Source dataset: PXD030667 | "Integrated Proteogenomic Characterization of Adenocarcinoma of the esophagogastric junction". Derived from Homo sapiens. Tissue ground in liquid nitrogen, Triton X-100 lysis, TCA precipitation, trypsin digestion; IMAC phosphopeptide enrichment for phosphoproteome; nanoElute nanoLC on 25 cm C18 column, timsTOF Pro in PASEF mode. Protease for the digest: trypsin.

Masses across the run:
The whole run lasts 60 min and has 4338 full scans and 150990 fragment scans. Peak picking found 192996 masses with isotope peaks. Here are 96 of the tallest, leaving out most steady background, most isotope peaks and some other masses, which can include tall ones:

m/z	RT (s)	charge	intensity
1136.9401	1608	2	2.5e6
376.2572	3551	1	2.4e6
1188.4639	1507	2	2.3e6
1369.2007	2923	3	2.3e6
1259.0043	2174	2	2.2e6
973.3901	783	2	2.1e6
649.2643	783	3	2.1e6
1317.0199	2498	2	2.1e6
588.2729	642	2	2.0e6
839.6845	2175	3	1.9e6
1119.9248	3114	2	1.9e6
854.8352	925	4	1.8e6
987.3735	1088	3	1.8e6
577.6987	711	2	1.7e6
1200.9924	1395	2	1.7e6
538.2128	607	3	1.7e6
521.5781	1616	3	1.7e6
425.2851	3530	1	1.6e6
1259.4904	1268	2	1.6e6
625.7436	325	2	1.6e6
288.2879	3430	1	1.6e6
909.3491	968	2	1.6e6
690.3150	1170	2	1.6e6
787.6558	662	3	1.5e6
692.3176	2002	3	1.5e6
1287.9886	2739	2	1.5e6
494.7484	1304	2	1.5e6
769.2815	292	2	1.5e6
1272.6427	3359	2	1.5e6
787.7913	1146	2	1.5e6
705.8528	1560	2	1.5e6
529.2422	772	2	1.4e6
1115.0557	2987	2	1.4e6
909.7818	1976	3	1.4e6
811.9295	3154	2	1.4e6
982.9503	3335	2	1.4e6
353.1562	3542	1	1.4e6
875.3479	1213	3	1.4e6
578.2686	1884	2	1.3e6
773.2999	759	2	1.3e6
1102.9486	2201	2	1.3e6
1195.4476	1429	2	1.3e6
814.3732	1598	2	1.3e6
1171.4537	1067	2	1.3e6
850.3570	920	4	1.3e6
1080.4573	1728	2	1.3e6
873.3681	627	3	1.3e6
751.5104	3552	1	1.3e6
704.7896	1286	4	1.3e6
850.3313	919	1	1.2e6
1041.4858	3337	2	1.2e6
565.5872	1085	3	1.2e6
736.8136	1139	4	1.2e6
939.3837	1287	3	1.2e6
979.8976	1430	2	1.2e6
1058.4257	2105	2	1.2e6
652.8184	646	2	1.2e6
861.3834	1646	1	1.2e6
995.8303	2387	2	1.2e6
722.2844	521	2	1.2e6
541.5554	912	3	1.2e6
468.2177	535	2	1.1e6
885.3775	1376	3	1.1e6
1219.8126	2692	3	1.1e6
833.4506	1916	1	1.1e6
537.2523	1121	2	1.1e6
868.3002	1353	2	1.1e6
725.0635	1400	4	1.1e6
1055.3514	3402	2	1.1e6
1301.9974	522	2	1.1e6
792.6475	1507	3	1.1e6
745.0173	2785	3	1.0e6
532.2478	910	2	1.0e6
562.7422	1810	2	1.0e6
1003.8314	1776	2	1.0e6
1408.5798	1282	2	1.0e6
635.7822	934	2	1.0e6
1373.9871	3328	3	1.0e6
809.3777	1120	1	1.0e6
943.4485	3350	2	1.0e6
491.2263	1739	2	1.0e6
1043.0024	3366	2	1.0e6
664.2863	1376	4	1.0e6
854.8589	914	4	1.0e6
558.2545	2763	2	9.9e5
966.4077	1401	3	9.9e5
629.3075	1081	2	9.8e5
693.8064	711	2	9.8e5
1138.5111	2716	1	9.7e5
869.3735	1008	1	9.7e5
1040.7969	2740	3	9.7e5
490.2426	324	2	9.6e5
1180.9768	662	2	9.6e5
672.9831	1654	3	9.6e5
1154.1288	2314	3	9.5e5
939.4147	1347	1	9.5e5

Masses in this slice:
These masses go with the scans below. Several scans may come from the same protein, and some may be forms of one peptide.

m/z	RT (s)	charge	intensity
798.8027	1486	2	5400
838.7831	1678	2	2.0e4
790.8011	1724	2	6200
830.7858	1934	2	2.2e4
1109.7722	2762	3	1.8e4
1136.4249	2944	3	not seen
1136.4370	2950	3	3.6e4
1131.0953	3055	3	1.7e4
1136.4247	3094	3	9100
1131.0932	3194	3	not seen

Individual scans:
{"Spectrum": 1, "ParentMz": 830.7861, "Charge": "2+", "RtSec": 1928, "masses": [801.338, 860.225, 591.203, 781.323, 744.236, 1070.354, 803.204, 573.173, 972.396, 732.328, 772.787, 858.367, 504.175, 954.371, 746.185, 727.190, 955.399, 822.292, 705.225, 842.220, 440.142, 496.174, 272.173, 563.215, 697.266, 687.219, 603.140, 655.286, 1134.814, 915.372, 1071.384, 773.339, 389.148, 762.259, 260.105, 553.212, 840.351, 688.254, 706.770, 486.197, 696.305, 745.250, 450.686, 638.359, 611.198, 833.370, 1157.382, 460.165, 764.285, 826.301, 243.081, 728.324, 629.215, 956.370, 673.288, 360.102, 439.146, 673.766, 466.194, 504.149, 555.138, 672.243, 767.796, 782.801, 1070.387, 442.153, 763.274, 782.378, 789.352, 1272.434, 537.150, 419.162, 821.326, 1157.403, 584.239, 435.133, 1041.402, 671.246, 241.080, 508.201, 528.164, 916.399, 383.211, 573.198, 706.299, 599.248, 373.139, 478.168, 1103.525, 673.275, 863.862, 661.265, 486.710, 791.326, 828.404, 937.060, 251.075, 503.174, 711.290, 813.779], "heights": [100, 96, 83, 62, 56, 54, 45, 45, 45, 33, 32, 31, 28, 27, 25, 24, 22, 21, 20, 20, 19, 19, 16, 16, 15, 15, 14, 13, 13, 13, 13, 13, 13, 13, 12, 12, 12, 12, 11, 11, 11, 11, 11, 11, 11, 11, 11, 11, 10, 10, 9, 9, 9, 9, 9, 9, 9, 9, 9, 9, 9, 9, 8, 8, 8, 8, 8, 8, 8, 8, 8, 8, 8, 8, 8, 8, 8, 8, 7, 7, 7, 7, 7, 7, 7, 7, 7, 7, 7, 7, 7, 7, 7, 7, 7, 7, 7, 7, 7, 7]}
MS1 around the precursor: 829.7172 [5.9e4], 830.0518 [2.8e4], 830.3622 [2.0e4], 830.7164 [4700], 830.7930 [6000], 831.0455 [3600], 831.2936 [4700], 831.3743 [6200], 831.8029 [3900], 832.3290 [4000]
Fragment annotation:
435.133	y4+
746.185	y7+
803.204	y8+
860.225	y9+
1070.354	y11+
1157.403	y12+
1272.434	y13+
260.105	b2+
389.148	b3+
504.175	b4+
591.203	b5+
688.254	b6+
801.338	b7+
858.367	b8+
915.372	b9+
972.396	b10+
360.102	y3-H2O+
504.149	y5-H3PO4+
705.225	y8-H3PO4+
762.259	y9-H3PO4+
842.220	y9-H2O+
243.081	b2-NH3+
573.198	b5-H2O+
671.246	b6-NH3+
840.351	b8-H2O+
955.399	b10-NH3+
460.165	internal-QEDS
ID: MQEDSPLGGGSS[Phospho]GEDD [moderate]; MQEDSPLGGGS[Phospho]SGEDD [very weak]
These differ only in where the modification sits.

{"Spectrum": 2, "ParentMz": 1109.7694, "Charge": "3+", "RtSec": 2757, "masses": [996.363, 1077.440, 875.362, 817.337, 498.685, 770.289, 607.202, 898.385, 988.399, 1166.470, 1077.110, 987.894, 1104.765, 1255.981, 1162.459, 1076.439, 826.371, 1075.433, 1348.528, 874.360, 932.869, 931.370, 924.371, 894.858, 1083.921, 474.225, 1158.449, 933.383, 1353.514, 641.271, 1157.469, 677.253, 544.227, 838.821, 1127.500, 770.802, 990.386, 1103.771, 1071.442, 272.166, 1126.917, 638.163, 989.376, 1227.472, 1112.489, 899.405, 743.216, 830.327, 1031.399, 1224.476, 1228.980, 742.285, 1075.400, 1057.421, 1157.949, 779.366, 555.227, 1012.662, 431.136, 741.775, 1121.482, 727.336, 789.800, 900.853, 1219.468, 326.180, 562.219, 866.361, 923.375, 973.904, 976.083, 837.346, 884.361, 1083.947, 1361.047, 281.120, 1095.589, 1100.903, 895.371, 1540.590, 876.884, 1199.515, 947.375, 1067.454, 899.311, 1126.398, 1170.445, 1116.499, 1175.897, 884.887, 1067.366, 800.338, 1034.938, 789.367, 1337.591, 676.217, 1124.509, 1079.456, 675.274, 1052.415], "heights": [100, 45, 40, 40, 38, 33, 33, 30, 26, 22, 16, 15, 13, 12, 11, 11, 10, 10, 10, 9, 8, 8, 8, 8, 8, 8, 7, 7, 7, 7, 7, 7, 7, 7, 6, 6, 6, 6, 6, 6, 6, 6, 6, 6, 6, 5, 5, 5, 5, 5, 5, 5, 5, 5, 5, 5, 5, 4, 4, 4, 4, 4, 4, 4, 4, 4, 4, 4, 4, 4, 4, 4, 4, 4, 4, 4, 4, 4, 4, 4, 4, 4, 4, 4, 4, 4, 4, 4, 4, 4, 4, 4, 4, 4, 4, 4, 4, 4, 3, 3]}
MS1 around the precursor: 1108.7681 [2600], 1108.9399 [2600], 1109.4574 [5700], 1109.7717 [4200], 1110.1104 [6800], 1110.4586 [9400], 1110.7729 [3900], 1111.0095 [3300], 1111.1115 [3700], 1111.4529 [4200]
Fragment annotation:
899.311	y7+
996.363	y8+
498.685	y8++
555.227	y9++
1224.476	y10+
1353.514	y11+
677.253	y11++
741.775	y12++
770.289	y13++
875.362	y15++
932.869	y16++
990.386	y17++
1170.445	y21++
1227.472	y23++
1255.981	y24++
1361.047	y26++
607.202	b5+
817.337	b7+
874.360	b8+
931.370	b9+
988.399	b10+
1075.433	b11+
1162.459	b12+
1348.528	b14+
898.385	y8-H3PO4+
826.371	y15-H3PO4++
866.361	y15-H2O++
924.371	y16-NH3++
1057.421	b11-H2O+
1077.110	parent-H3PO4+++
1103.771	parent-H2O+++
431.136	internal-GEED
641.271	internal-PLGEED
1076.439	b11+ M+1
1077.440	parent-H3PO4+++ M+1
ID: M[Oxidation]QEDSPLGGGSSGEDDPLGEEDLPSEEDS[Phospho]PR [weak]; M[Oxidation]QEDSPLGGGSSGEDDPLGEEDLPS[Phospho]EEDSPR [weak]
These differ only in where the modification sits.

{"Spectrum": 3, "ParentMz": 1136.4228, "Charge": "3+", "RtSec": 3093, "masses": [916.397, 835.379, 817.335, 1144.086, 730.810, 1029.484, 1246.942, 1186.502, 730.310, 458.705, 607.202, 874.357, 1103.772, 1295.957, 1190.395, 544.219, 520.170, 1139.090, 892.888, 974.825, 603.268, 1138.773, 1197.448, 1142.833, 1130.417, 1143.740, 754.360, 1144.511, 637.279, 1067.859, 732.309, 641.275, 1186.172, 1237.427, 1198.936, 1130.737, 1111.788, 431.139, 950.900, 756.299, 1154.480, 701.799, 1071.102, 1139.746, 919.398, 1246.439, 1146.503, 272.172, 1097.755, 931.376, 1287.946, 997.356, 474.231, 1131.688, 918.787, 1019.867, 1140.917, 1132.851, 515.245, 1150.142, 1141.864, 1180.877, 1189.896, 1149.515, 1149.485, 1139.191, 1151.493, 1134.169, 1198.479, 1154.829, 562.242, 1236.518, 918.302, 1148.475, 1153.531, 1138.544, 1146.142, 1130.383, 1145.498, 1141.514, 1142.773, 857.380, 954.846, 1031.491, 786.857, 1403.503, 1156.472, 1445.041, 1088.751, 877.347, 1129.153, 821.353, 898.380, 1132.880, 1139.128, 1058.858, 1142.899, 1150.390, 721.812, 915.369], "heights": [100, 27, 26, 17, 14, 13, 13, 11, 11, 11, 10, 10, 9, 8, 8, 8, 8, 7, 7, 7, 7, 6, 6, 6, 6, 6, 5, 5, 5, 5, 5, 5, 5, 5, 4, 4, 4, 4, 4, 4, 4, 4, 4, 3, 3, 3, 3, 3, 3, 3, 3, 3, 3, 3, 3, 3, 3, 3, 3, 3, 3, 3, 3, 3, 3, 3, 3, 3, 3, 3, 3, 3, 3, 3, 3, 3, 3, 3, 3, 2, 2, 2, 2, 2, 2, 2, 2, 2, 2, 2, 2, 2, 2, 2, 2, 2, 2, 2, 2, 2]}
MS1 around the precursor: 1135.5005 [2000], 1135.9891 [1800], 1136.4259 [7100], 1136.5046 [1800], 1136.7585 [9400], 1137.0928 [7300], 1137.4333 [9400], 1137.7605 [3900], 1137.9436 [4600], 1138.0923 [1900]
Fragment annotation:
272.172	y2+
474.231	y4+
603.268	y5+
732.309	y6+
916.397	y8+
458.705	y8++
1029.484	y9+
515.245	y9++
1144.511	y10+
637.279	y11++
701.799	y12++
730.310	y13++
786.857	y14++
835.379	y15++
892.888	y16++
1295.957	y24++
520.170	b4+
607.202	b5+
817.335	b7+
874.357	b8+
931.376	b9+
898.380	y8-H2O+
1103.772	parent-H3PO4+++
1130.417	parent-H2O+++
1130.737	parent-NH3+++
431.139	internal-GEED
641.275	internal-PLGEED
730.810	y13++ M+1
ID: M[Oxidation]QEDSPLGGGS[Phospho]S[Phospho]GEDDPLGEEDLPSEEDSPR [very strong]

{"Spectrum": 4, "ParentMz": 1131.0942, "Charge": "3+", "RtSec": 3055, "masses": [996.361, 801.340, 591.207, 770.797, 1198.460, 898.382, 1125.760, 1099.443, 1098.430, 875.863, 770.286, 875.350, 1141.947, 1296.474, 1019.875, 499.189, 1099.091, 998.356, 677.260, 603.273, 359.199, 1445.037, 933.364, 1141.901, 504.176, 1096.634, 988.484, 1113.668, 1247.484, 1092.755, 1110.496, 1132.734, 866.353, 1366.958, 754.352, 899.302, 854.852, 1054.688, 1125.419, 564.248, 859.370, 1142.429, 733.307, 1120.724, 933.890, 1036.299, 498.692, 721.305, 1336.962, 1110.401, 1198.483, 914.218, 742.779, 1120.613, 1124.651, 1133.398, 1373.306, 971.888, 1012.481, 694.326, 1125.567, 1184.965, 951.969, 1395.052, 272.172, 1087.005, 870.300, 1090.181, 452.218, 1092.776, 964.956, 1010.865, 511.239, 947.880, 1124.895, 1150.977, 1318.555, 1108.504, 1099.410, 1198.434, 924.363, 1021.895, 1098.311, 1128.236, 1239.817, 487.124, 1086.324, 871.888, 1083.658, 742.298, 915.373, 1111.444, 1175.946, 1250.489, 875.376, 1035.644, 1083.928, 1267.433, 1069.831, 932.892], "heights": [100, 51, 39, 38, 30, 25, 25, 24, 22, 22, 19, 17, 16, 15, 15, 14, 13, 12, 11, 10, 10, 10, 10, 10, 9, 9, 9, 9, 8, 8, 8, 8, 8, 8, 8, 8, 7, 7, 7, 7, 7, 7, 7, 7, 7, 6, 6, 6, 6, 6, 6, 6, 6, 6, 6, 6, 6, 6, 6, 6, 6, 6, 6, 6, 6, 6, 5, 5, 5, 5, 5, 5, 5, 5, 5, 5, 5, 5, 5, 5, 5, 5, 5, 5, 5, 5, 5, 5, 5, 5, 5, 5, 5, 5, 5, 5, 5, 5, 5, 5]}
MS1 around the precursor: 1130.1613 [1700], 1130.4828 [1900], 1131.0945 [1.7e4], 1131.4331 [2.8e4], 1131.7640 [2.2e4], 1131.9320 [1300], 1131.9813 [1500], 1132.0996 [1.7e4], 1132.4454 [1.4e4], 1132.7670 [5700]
Fragment annotation:
272.172	y2+
359.199	y3+
603.273	y5+
899.302	y7+
996.361	y8+
498.692	y8++
677.260	y11++
770.286	y13++
875.376	y15++
932.892	y16++
504.176	b4+
591.207	b5+
801.340	b7+
915.373	b9+
898.382	y8-H3PO4+
721.305	y13-H3PO4++
866.353	y15-H2O++
924.363	y16-NH3++
1098.430	parent-H3PO4+++
1125.419	parent-NH3+++
1125.760	parent-NH3+++ M+1
ID: MQEDSPLGGGSS[Phospho]GEDDPLGEEDLPS[Phospho]EEDSPR [very weak]; MQEDSPLGGGS[Phospho]SGEDDPLGEEDLPS[Phospho]EEDSPR [very weak]; MQEDS[Phospho]PLGGGSSGEDDPLGEEDLPS[Phospho]EEDSPR [very weak]
These differ only in where the modification sits.

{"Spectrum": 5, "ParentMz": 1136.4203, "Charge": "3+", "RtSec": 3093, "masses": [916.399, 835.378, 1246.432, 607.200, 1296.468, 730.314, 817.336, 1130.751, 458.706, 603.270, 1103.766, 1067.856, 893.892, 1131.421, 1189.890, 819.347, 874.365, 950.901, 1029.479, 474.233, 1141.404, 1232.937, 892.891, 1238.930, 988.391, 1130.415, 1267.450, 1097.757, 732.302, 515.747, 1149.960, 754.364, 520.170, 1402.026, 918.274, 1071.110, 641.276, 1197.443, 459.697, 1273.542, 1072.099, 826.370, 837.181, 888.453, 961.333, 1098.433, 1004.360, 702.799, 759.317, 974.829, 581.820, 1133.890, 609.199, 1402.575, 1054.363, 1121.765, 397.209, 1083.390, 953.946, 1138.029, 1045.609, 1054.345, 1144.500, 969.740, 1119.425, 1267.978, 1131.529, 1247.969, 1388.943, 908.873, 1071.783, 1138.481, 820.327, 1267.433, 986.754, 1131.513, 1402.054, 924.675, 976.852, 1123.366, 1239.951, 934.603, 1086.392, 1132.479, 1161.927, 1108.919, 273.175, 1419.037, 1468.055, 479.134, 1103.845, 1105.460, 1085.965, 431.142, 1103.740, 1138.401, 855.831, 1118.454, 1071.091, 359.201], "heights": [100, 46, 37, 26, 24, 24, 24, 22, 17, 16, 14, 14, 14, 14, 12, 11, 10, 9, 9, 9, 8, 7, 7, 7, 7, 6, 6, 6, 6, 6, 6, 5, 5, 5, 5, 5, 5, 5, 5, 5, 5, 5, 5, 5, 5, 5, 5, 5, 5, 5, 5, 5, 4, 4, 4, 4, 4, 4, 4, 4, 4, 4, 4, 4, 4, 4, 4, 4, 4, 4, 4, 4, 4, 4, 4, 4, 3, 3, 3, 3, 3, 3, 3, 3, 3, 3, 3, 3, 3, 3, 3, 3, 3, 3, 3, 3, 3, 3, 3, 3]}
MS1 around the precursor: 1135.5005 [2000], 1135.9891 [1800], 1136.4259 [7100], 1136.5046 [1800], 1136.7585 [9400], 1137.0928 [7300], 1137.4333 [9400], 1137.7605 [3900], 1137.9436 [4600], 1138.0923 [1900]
The same precursor as scan 3 and at about the same time. Recurring here: scan 3's y6+, y8+, y8++, y9+, y10+, y13++, y15++ and y16++.
Fragment annotation:
359.201	y3+
474.233	y4+
603.270	y5+
732.302	y6+
819.347	y7+
916.399	y8+
458.706	y8++
1029.479	y9+
1144.500	y10+
1273.542	y11+
1402.575	y12+
730.314	y13++
835.378	y15++
892.891	y16++
1238.930	y22++
1267.450	y23++
520.170	b4+
607.200	b5+
817.336	b7+
874.365	b8+
988.391	b10+
826.370	y15-H2O++
1103.766	parent-H3PO4+++
1130.415	parent-H2O+++
1130.751	parent-NH3+++
397.209	internal-PLGE
641.276	internal-PLGEED
ID: M[Oxidation]QEDSPLGGGS[Phospho]S[Phospho]GEDDPLGEEDLPSEEDSPR [very strong]

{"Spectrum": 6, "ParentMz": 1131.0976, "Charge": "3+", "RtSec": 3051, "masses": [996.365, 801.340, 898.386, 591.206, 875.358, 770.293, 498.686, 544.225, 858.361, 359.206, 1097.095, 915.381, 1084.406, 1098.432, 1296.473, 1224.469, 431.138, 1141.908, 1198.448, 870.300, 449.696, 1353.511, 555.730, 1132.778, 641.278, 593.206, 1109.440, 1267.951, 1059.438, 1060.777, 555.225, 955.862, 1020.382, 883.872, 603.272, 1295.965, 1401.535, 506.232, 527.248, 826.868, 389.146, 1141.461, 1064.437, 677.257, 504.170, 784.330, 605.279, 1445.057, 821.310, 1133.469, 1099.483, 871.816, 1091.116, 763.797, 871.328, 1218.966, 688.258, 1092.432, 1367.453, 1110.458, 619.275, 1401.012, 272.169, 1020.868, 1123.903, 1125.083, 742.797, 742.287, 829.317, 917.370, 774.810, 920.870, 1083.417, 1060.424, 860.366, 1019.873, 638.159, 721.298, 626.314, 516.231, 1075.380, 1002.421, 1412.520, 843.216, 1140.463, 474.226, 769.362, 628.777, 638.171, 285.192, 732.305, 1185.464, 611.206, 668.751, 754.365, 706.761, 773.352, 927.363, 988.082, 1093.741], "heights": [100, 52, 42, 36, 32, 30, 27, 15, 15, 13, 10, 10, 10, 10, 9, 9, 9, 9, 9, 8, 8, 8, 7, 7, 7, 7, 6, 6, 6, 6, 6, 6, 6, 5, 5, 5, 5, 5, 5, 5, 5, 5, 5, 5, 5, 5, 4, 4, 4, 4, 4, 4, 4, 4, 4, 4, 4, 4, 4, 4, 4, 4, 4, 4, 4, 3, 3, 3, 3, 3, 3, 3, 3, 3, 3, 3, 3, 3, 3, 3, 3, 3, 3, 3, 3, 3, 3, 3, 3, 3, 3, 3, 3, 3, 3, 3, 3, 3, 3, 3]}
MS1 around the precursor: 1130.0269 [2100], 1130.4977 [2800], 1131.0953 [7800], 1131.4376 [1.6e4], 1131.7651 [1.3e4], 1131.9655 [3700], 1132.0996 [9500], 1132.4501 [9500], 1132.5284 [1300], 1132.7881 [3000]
Against scan 5, the neutral mass is about 15.97 Da lighter. Recurring here: that scan's y3+, y4+, y5+ and y6+.
Fragment annotation:
272.169	y2+
359.206	y3+
474.226	y4+
603.272	y5+
732.305	y6+
996.365	y8+
498.686	y8++
1109.440	y9+
555.225	y9++
1224.469	y10+
1353.511	y11+
677.257	y11++
770.293	y13++
875.358	y15++
1083.417	y19++
1295.965	y24++
1401.012	y26++
389.146	b3+
504.170	b4+
591.206	b5+
688.258	b6+
801.340	b7+
858.361	b8+
915.381	b9+
1059.438	b11+
898.386	y8-H3PO4+
449.696	y8-H3PO4++
1092.432	y9-NH3+
506.232	y9-H3PO4++
668.751	y11-NH3++
721.298	y13-H3PO4++
883.872	y16-H3PO4++
1185.464	b13-H3PO4+
1098.432	parent-H3PO4+++
1125.083	parent-H2O+++
431.138	internal-GEED
641.278	internal-PLGEED
555.730	y9++ M+1
1296.473	y24++ M+1
ID: MQEDSPLGGGSS[Phospho]GEDDPLGEEDLPS[Phospho]EEDSPR [moderate]; MQEDSPLGGGS[Phospho]SGEDDPLGEEDLPS[Phospho]EEDSPR [very weak]
These differ only in where the modification sits.

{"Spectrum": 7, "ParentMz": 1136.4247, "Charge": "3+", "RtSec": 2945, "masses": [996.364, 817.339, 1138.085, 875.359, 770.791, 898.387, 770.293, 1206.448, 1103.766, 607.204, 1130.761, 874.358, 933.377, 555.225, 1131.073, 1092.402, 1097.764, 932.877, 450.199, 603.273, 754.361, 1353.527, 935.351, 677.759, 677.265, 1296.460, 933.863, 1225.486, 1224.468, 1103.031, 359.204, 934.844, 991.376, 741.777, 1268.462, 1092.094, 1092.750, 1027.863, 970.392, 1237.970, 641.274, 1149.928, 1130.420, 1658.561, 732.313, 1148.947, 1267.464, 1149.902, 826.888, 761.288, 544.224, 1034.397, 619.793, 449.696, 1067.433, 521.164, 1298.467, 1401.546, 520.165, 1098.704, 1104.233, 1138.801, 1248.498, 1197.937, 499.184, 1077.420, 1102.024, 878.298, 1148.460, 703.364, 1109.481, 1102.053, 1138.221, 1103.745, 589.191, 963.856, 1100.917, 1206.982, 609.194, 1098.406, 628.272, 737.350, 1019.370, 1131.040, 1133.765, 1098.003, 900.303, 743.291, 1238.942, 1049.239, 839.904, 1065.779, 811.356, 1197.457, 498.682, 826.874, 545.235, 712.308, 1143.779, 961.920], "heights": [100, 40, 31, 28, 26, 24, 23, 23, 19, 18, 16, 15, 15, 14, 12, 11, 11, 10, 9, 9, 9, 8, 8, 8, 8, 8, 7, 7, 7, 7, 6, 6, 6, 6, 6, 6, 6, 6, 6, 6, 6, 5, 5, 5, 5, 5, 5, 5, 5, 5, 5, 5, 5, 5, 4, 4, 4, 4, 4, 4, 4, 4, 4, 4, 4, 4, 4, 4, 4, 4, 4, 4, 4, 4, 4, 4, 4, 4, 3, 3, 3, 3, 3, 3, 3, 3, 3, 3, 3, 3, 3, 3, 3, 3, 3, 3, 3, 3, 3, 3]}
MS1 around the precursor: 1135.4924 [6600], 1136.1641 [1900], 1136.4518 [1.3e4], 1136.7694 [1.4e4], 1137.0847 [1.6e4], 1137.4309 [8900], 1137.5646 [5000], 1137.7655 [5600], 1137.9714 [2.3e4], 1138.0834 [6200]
Same precursor as scan 3, but 2 min earlier. A modification may sit on another residue here, which would move the fragments between the two sites. Shared peaks include that scan's b4+, b5+, b7+, b8+, y5+ and y6+.
Fragment annotation:
359.204	y3+
603.273	y5+
732.313	y6+
996.364	y8+
498.682	y8++
555.225	y9++
1224.468	y10+
1353.527	y11+
677.265	y11++
741.777	y12++
770.293	y13++
875.359	y15++
932.877	y16++
1238.942	y22++
1267.464	y23++
520.165	b4+
607.204	b5+
817.339	b7+
874.358	b8+
1658.561	b16+
898.387	y8-H3PO4+
449.696	y8-H3PO4++
1206.448	y10-H2O+
628.272	y11-H3PO4++
761.288	y13-H2O++
589.191	b5-H2O+
970.392	b10-H2O+
1103.766	parent-H3PO4+++
1130.420	parent-H2O+++
1130.761	parent-NH3+++
641.274	internal-PLGEED
770.791	y13++ M+1
933.377	y16++ M+1
ID: M[Oxidation]QEDSPLGGGSS[Phospho]GEDDPLGEEDLPS[Phospho]EEDSPR [weak]; M[Oxidation]QEDSPLGGGS[Phospho]SGEDDPLGEEDLPS[Phospho]EEDSPR [weak]
These differ only in where the modification sits.

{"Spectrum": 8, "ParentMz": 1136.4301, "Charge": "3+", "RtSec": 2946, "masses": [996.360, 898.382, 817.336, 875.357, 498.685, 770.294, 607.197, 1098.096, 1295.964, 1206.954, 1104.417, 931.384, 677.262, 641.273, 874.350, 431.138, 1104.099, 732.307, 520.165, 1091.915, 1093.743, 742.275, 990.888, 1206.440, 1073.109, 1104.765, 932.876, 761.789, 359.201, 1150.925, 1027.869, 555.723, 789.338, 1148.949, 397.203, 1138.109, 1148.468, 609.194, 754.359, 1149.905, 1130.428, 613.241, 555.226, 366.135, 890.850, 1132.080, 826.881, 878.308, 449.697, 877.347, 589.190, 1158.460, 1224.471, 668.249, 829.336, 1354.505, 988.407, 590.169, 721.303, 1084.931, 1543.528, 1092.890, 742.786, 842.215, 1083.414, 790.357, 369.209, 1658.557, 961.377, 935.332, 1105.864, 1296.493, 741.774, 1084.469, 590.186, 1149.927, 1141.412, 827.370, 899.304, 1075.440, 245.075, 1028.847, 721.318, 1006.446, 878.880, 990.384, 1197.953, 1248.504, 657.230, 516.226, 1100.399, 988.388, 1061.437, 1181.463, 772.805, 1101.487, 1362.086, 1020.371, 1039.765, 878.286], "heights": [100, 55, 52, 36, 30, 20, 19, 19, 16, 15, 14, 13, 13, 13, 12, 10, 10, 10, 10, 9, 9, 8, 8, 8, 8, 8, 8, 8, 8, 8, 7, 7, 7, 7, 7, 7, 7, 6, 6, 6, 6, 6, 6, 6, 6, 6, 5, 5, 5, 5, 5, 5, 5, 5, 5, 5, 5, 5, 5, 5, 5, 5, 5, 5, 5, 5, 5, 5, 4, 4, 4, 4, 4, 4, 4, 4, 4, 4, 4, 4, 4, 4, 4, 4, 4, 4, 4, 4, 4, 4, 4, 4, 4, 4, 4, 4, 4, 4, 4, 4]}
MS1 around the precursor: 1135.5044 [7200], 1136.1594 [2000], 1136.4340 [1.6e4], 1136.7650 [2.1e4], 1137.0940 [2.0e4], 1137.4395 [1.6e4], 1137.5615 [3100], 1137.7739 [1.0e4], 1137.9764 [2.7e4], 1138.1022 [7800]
Same precursor as scan 3, but 2 min earlier. A modification may sit on another residue here, which would move the fragments between the two sites. The peaks in common include that scan's b4+, b5+, b7+, b8+, b9+, y6+ and y24++.
Fragment annotation:
359.201	y3+
732.307	y6+
899.304	y7+
996.360	y8+
498.685	y8++
555.226	y9++
1224.471	y10+
677.262	y11++
741.774	y12++
770.294	y13++
875.357	y15++
932.876	y16++
990.384	y17++
1083.414	y19++
1295.964	y24++
520.165	b4+
607.197	b5+
817.336	b7+
874.350	b8+
931.384	b9+
988.407	b10+
1075.440	b11+
1543.528	b15+
1658.557	b16+
898.382	y8-H3PO4+
449.697	y8-H3PO4++
1206.440	y10-H2O+
668.249	y11-H2O++
721.303	y13-H3PO4++
761.789	y13-NH3++
589.190	b5-H2O+
590.169	b5-NH3+
789.338	a7+
1130.428	parent-H2O+++
245.075	internal-ED
397.203	internal-PLGE
431.138	internal-GEED
641.273	internal-PLGEED
555.723	y9++ M+1
990.888	y17++ M+1
ID: M[Oxidation]QEDSPLGGGSS[Phospho]GEDDPLGEEDLPS[Phospho]EEDSPR [moderate]; M[Oxidation]QEDSPLGGGS[Phospho]SGEDDPLGEEDLPS[Phospho]EEDSPR [very weak]
These differ only in where the modification sits.

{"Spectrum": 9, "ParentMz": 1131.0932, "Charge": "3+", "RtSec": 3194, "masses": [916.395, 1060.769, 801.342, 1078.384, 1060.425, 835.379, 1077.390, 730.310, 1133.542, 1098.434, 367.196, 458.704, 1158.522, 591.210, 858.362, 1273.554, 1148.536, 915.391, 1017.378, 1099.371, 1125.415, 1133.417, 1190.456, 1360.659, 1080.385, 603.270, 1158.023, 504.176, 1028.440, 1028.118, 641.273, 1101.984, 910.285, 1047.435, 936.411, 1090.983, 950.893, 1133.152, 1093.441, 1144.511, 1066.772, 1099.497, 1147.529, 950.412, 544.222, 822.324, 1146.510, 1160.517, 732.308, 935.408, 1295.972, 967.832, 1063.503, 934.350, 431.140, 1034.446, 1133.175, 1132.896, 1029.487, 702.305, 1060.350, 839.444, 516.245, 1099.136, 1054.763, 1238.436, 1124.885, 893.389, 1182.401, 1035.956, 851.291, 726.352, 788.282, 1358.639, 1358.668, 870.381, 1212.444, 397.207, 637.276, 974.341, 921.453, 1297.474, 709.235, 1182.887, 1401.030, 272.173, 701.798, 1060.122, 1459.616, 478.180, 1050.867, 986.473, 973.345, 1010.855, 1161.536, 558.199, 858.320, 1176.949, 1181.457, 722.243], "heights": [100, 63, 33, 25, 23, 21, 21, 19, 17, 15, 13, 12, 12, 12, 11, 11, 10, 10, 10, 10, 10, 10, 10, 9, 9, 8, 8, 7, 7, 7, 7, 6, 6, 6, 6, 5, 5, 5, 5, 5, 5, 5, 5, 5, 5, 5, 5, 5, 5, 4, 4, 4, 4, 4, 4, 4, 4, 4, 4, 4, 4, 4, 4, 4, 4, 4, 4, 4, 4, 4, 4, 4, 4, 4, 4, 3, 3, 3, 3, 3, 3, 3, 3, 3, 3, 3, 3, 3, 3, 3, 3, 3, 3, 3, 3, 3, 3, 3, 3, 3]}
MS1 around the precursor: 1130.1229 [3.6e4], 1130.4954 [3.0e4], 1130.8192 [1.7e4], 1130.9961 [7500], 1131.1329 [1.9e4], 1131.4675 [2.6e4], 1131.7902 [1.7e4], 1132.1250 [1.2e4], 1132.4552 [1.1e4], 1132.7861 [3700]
Compared with scan 5, the neutral mass is about 15.98 Da lighter. Recurring here: scan 5's y6+, y8+, y8++, y9+, y10+, y11+, y13++ and y15++. Shifted by that mass: that scan's b4+ to 504.176, b5+ to 591.210, b7+ to 801.342.
Fragment annotation:
272.173	y2+
603.270	y5+
732.308	y6+
916.395	y8+
458.704	y8++
1029.487	y9+
1144.511	y10+
1273.554	y11+
637.276	y11++
701.798	y12++
1459.616	y13+
730.310	y13++
835.379	y15++
950.412	y17++
1295.972	y24++
1401.030	y26++
504.176	b4+
591.210	b5+
801.342	b7+
858.362	b8+
915.391	b9+
1034.446	y19-H2O++
1098.434	parent-H3PO4+++
1125.415	parent-NH3+++
397.207	internal-PLGE
431.140	internal-GEED
641.273	internal-PLGEED
702.305	y12++ M+1
ID: MQEDSPLGGGS[Phospho]S[Phospho]GEDDPLGEEDLPSEEDSPR [very strong]

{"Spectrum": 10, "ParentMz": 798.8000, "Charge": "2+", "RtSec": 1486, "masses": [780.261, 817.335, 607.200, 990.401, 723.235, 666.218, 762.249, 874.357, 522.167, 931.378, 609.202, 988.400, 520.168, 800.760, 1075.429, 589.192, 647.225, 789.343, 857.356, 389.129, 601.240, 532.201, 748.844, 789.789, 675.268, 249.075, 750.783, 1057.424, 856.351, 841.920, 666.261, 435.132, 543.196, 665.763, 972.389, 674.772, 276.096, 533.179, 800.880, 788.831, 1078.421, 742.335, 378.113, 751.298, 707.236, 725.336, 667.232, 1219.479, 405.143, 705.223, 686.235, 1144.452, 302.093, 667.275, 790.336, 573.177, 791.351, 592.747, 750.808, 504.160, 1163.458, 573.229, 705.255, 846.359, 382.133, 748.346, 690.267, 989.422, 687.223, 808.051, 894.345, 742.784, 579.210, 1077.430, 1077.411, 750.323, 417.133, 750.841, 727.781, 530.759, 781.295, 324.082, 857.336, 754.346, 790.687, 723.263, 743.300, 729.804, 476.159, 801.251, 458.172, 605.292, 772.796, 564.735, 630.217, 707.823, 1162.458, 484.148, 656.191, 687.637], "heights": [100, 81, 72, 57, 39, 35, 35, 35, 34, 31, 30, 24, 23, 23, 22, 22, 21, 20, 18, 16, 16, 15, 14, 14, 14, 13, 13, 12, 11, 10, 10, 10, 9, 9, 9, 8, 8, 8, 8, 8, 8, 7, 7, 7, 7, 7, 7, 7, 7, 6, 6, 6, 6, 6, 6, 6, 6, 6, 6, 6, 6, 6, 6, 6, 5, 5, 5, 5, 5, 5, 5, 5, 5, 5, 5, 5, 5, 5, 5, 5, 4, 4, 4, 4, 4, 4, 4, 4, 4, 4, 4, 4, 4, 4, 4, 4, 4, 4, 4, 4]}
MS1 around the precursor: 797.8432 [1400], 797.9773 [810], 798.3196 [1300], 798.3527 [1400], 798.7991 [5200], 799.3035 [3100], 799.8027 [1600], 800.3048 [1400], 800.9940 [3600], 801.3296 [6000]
Against scan 5, the neutral mass is about 1810.65 Da lighter. Shared peaks include scan 5's b4+, b5+, b7+, b8+ and b10+.
Fragment annotation:
249.075	y2+
378.113	y3+
435.132	y4+
522.167	y5+
609.202	y6+
666.218	y7+
723.235	y8+
780.261	y9+
990.401	y11+
1077.430	y12+
276.096	b2+
405.143	b3+
520.168	b4+
607.200	b5+
817.335	b7+
874.357	b8+
931.378	b9+
988.400	b10+
1075.429	b11+
1162.458	b12+
1219.479	b13+
504.160	y5-H2O+
705.223	y8-H2O+
762.249	y9-H2O+
972.389	y11-H2O+
589.192	b5-H2O+
686.235	b6-H2O+
687.223	b6-NH3+
856.351	b8-H2O+
857.336	b8-NH3+
1057.424	b11-H2O+
1144.452	b12-H2O+
579.210	a5+
789.343	a7+
846.359	a8+
789.789	parent-H2O++
389.129	internal-SGED
1163.458	b12+ M+1
ID: M[Oxidation]QEDSPLGGGSSGEDD [very strong]

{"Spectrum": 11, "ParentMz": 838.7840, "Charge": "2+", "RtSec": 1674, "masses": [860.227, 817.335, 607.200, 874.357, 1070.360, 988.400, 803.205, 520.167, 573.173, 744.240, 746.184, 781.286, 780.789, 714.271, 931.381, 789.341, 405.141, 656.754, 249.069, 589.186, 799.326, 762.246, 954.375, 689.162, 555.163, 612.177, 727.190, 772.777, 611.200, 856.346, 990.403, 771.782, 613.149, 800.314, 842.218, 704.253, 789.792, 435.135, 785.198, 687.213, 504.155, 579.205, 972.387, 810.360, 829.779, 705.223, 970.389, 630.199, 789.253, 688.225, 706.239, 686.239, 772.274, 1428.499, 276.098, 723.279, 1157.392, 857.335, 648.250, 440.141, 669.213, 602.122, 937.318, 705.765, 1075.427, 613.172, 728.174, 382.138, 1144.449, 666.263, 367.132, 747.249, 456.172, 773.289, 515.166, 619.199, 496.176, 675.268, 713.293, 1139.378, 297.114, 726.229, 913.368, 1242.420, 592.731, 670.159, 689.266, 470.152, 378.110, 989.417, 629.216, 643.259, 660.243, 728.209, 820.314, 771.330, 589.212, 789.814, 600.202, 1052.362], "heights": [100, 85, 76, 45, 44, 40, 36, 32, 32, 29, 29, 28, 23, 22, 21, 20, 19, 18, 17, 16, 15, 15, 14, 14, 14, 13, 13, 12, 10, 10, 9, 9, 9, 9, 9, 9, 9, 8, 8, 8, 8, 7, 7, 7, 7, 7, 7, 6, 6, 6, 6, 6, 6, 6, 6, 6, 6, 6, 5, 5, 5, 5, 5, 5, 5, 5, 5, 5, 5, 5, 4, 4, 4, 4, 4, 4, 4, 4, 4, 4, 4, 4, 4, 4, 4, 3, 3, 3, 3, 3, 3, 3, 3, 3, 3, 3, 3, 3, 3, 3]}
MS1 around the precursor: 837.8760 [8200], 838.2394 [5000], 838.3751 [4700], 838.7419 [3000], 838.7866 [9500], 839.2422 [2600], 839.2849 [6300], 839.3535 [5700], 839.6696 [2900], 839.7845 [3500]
Against scan 10, this peptide measures about 79.97 Da heavier. Recurring here: that scan's b7+, b8+, b9+, b10+, b11+, y2+, y3+ and y4+. Shifted by that mass: scan 10's b12+ to 1242.420, y5+ to 602.122, y6+ to 689.162, y7+ to 746.184, y8+ to 803.205.
Fragment annotation:
249.069	y2+
378.110	y3+
435.135	y4+
602.122	y5+
689.162	y6+
746.184	y7+
803.205	y8+
860.227	y9+
1070.360	y11+
1157.392	y12+
276.098	b2+
405.141	b3+
520.167	b4+
607.200	b5+
704.253	b6+
817.335	b7+
874.357	b8+
931.381	b9+
988.400	b10+
1075.427	b11+
1242.420	b12+
1428.499	b14+
504.155	y5-H3PO4+
728.174	y7-H2O+
705.223	y8-H3PO4+
785.198	y8-H2O+
762.246	y9-H3PO4+
842.218	y9-H2O+
972.387	y11-H3PO4+
1052.362	y11-H2O+
1139.378	y12-H2O+
456.172	b4-CH4SO+
589.186	b5-H2O+
686.239	b6-H2O+
799.326	b7-H2O+
800.314	b7-NH3+
810.360	b8-CH4SO+
856.346	b8-H2O+
857.335	b8-NH3+
913.368	b9-H2O+
970.389	b10-H2O+
1144.449	b12-H3PO4+
579.205	a5+
789.341	a7+
789.792	parent-H3PO4++
829.779	parent-H2O++
ID: M[Oxidation]QEDSPLGGGSS[Phospho]GEDD [very strong]

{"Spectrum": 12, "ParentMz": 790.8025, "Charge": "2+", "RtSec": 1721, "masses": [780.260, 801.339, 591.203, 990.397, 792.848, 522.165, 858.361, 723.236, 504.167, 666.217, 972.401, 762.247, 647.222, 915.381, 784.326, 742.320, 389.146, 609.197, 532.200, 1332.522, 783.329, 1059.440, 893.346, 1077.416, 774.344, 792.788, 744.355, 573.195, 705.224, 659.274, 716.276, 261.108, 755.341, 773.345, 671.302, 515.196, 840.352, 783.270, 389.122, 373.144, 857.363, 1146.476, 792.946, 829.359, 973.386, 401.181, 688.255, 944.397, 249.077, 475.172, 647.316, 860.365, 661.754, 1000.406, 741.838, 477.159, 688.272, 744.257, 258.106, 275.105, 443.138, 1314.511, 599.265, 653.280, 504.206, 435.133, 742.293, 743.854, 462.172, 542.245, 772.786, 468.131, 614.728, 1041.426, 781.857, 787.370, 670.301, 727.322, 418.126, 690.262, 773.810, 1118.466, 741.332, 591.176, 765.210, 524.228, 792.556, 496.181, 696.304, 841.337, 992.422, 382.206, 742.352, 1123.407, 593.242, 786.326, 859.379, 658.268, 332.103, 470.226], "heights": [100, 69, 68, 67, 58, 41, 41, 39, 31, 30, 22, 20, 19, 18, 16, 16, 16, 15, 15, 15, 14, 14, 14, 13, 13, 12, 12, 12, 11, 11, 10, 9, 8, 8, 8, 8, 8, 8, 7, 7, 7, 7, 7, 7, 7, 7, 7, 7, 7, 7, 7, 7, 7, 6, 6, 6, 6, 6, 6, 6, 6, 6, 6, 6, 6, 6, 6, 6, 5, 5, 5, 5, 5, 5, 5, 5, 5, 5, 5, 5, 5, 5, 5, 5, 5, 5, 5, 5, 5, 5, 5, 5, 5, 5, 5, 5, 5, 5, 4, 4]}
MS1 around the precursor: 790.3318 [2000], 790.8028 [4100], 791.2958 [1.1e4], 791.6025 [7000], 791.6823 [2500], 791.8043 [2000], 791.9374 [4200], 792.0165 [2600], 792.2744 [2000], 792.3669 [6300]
Against scan 10, this peptide measures about 15.99 Da lighter. Shared peaks include that scan's y4+, y5+, y6+, y7+, y8+, y9+, y11+ and y12+. Shifted by that mass: scan 10's b3+ to 389.146, b4+ to 504.167, b5+ to 591.203, b7+ to 801.339, b8+ to 858.361.
Fragment annotation:
435.133	y4+
522.165	y5+
609.197	y6+
666.217	y7+
723.236	y8+
780.260	y9+
893.346	y10+
990.397	y11+
1077.416	y12+
389.146	b3+
504.167	b4+
591.203	b5+
688.255	b6+
801.339	b7+
858.361	b8+
915.381	b9+
972.401	b10+
1059.440	b11+
1146.476	b12+
1332.522	b14+
705.224	y8-H2O+
762.247	y9-H2O+
573.195	b5-H2O+
783.329	b7-H2O+
840.352	b8-H2O+
841.337	b8-NH3+
1041.426	b11-H2O+
1314.511	b14-H2O+
773.345	a7+
1118.466	a12+
258.106	internal-QE
382.206	internal-PLGGG
ID: MQEDSPLGGGSSGEDD [very strong]

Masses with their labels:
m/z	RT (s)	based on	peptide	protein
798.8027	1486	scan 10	M[Oxidation]QEDSPLGGGSSGEDD	CA9
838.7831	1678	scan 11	M[Oxidation]QEDSPLGGGSS[Phospho]GEDD	CA9
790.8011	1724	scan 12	MQEDSPLGGGSSGEDD	CA9
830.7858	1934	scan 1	MQEDSPLGGGSS[Phospho]GEDD (site uncertain)	CA9
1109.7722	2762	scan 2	M[Oxidation]QEDSPLGGGSSGEDDPLGEEDLPSEEDS[Phospho]PR (site uncertain)	CA9
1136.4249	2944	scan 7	M[Oxidation]QEDSPLGGGSS[Phospho]GEDDPLGEEDLPS[Phospho]EEDSPR (site uncertain)	CA9
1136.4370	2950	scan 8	M[Oxidation]QEDSPLGGGSS[Phospho]GEDDPLGEEDLPS[Phospho]EEDSPR (site uncertain)	CA9
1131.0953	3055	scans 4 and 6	MQEDSPLGGGSS[Phospho]GEDDPLGEEDLPS[Phospho]EEDSPR (site uncertain)	CA9
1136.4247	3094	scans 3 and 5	M[Oxidation]QEDSPLGGGS[Phospho]S[Phospho]GEDDPLGEEDLPSEEDSPR	CA9
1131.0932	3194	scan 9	MQEDSPLGGGS[Phospho]S[Phospho]GEDDPLGEEDLPSEEDSPR	CA9

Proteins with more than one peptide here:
- Scans 1, 2, 3, 5, 6, 7, 8, 9, 10, 11 and 12: 2 peptides of Carbonic anhydrase 9 (CA9, Q16790). These scans cover residues 43-73 of its 459 residues. Scan 4 may belong here too.